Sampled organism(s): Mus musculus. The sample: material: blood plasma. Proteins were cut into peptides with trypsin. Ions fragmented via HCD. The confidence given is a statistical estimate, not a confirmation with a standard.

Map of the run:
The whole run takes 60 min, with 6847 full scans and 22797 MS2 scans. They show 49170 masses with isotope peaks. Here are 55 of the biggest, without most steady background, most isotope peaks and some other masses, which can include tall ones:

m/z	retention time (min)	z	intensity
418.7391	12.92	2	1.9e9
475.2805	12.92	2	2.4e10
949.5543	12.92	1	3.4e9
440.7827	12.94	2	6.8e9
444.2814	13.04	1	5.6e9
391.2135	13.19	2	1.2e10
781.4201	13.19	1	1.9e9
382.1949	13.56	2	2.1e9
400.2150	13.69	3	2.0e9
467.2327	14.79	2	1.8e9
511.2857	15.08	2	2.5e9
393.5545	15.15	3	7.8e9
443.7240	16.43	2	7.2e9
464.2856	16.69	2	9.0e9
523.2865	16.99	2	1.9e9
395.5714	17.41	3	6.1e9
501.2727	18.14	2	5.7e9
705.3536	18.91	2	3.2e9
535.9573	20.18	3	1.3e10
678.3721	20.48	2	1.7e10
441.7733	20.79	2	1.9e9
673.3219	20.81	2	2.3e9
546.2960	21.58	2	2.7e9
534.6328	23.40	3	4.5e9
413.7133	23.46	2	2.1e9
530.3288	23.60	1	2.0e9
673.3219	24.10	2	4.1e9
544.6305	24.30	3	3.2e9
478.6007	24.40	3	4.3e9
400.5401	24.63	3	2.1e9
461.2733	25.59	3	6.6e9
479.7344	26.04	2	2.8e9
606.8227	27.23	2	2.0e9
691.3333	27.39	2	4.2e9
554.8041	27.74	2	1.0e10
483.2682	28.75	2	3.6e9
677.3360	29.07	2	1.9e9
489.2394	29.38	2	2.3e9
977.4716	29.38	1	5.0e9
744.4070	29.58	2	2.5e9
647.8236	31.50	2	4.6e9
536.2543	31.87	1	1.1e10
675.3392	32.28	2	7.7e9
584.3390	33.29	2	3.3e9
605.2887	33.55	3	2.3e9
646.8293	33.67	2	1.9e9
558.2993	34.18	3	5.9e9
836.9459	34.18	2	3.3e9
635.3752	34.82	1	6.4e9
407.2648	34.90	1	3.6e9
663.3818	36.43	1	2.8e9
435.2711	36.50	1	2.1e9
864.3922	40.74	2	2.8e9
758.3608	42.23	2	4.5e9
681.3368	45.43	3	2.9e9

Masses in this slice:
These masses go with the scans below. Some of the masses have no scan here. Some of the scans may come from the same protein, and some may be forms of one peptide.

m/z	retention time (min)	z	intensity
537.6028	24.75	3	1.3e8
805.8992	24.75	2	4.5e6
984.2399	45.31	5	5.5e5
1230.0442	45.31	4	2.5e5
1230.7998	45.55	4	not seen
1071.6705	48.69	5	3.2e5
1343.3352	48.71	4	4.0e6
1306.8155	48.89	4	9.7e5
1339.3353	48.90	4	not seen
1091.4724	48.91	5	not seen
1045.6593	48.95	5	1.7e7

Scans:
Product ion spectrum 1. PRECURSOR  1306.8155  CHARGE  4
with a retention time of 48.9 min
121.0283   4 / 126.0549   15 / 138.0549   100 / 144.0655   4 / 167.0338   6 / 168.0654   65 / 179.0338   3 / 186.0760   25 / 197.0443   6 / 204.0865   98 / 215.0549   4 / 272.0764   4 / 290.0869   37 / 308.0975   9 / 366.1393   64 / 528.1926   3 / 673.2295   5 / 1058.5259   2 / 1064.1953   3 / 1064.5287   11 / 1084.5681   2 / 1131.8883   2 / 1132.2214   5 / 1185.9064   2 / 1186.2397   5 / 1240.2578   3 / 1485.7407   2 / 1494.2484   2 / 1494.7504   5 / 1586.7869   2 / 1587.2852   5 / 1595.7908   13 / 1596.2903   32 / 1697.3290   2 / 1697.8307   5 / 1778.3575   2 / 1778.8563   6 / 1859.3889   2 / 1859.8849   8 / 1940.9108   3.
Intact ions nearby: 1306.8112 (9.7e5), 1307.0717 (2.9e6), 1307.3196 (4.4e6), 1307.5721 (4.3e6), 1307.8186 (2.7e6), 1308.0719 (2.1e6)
Assignment: no reliable match

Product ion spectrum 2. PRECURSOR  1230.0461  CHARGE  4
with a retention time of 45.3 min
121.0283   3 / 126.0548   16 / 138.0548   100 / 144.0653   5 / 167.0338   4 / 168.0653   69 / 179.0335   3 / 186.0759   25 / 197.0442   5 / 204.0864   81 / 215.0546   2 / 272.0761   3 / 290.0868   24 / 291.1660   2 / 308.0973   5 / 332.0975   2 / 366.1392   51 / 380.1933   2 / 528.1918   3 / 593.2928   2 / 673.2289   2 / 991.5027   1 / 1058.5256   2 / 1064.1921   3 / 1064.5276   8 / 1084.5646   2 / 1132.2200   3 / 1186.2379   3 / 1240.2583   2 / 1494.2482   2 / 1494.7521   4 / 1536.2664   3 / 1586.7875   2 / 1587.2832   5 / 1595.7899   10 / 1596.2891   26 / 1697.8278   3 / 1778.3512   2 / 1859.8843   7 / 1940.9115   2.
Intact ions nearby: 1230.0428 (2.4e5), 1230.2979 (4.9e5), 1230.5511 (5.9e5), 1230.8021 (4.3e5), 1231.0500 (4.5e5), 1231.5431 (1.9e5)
Assignment: no confident match

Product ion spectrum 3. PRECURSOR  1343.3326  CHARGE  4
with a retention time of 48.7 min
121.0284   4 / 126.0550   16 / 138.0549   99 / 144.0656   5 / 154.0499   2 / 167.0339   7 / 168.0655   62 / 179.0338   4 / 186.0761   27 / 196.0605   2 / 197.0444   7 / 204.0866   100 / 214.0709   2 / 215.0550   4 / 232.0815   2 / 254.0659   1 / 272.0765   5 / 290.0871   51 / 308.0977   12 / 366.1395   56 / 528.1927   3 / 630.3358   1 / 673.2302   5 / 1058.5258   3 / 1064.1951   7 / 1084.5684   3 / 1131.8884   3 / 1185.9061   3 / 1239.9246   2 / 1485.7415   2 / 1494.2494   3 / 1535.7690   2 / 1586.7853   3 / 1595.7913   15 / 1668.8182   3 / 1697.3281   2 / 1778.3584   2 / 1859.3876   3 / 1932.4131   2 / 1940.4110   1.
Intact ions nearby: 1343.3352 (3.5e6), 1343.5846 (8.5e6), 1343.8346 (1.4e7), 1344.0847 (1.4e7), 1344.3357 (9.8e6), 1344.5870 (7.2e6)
Assignment: none found

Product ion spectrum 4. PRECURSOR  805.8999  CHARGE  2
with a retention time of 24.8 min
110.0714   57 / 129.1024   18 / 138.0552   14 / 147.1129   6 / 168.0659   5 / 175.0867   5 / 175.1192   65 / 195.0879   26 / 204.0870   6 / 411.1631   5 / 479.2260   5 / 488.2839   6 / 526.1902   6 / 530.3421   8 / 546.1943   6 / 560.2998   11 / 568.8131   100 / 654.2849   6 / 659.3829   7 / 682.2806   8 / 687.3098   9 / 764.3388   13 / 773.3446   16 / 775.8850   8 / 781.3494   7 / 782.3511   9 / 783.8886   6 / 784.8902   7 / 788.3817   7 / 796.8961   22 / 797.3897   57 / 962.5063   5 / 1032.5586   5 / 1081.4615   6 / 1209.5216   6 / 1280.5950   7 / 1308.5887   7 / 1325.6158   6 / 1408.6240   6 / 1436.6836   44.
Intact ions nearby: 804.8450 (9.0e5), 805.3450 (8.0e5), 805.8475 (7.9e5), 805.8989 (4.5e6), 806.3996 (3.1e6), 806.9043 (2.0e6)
Assignment: [Gln->pyro-Glu]-QFTDSSFREQVKR [99%]
Matched peaks:
175.1192: y1
530.3421: y4
560.2998: y9-NH3^2
568.8131: y9^2
659.3829: y5
796.8961: precursor-H2O^2
797.3897: precursor-NH3^2
1032.5586: y8-NH3
1081.4615: b9
1209.5216: b10
1280.5950: a11
1308.5887: b11
1436.6836: b12

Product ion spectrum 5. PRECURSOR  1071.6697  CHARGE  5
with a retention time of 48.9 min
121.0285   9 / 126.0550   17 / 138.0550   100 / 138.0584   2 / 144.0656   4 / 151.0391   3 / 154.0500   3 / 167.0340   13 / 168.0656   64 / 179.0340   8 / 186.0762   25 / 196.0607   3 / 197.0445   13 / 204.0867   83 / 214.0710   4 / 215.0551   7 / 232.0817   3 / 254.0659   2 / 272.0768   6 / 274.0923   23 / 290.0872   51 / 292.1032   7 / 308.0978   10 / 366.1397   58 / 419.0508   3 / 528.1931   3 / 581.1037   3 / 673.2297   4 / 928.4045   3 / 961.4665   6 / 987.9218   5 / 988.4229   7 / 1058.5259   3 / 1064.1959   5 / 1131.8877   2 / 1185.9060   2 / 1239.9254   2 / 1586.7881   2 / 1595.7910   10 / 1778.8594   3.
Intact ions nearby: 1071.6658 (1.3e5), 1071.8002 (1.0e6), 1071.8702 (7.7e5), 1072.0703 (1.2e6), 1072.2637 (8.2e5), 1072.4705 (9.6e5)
Assignment: unidentified

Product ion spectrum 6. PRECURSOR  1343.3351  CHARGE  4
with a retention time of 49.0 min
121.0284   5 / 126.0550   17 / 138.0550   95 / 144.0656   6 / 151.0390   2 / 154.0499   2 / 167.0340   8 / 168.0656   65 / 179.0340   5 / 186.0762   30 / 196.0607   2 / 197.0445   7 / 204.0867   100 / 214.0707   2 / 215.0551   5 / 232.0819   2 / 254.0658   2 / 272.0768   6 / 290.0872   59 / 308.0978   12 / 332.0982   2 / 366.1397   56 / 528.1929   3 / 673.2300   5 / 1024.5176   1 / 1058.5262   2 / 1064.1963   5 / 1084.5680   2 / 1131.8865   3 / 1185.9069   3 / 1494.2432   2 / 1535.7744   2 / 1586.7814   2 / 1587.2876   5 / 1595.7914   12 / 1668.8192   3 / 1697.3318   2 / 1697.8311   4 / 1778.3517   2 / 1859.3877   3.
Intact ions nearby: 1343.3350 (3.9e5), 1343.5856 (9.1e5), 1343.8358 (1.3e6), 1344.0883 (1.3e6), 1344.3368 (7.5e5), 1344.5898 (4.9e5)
Assignment: unknown

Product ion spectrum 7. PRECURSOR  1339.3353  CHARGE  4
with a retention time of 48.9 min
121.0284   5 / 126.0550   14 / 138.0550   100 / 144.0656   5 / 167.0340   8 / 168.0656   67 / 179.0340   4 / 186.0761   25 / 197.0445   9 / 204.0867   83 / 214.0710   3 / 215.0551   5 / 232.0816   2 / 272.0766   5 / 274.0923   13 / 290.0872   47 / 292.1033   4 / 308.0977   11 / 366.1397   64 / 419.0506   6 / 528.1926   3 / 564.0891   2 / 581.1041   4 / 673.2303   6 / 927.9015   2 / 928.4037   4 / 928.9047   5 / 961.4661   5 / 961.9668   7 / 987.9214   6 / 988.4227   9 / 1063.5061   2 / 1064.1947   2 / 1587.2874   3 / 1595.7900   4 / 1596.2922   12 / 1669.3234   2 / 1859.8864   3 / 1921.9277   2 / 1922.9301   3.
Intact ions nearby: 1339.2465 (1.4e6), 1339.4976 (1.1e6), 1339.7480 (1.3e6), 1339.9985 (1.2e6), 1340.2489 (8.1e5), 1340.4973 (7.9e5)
Assignment: unknown

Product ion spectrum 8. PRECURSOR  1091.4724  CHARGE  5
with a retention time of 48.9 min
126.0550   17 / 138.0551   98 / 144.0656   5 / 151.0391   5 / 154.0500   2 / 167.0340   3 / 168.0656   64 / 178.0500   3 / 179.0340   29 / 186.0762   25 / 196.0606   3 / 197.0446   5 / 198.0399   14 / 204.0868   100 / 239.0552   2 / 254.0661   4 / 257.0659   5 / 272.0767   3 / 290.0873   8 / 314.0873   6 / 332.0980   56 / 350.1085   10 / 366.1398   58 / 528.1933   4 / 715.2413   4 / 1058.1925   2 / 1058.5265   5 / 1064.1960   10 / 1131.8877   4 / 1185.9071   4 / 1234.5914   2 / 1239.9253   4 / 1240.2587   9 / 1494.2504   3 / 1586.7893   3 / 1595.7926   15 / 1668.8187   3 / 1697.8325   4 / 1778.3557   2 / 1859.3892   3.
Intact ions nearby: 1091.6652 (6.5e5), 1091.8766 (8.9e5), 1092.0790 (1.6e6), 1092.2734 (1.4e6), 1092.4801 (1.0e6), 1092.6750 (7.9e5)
Assignment: no reliable match

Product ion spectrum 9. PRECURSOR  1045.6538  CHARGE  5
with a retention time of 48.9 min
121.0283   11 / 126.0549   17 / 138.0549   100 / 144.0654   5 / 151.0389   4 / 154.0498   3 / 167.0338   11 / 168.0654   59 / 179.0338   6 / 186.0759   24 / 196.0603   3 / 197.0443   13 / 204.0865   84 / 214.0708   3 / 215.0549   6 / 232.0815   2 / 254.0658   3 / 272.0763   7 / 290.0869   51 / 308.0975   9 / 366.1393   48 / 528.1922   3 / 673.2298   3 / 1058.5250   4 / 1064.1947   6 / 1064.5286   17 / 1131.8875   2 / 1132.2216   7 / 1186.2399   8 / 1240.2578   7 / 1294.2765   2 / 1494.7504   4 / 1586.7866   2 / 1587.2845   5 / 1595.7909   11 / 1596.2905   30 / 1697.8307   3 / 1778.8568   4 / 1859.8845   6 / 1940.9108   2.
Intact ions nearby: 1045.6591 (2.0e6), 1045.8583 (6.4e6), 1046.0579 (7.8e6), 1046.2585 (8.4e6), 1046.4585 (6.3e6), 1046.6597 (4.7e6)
Assignment: not identified

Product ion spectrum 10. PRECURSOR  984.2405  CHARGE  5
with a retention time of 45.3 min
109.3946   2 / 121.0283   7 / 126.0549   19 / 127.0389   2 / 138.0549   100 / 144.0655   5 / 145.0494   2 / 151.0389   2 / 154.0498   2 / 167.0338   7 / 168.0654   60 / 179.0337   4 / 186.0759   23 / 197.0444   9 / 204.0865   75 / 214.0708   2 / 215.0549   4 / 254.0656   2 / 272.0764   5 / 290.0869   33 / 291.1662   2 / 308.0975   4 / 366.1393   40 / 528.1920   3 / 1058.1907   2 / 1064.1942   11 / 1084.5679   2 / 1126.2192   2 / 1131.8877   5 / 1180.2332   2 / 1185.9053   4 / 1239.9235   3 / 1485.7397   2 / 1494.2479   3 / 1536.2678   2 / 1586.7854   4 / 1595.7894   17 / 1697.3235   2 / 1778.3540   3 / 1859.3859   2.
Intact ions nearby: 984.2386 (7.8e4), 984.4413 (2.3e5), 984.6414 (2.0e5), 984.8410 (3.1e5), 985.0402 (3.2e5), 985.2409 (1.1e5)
Assignment: unidentified

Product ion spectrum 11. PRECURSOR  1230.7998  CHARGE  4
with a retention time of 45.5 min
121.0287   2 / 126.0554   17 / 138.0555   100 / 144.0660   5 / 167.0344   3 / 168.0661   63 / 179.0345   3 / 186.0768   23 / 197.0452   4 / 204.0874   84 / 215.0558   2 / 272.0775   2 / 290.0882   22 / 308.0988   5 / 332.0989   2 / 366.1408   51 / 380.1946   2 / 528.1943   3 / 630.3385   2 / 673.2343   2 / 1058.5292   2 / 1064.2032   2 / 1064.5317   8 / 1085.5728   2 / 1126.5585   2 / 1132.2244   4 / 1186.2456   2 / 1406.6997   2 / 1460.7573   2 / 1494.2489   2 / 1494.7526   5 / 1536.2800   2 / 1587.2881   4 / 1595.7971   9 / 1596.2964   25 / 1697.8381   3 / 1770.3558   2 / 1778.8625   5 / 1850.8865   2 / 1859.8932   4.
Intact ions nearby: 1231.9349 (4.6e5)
Assignment: no peptide assigned

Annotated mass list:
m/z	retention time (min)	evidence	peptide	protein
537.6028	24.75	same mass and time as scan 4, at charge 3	[Gln->pyro-Glu]-QFTDSSFREQVKR	Cp
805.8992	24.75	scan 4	[Gln->pyro-Glu]-QFTDSSFREQVKR	Cp
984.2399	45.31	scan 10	unknown	-
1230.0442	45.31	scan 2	unknown	-
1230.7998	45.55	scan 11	unknown	-
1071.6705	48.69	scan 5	unknown	-
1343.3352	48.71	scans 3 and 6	unknown	-
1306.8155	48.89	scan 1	unknown	-
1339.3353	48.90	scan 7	unknown	-
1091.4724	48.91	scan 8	unknown	-
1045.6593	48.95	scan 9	unknown	-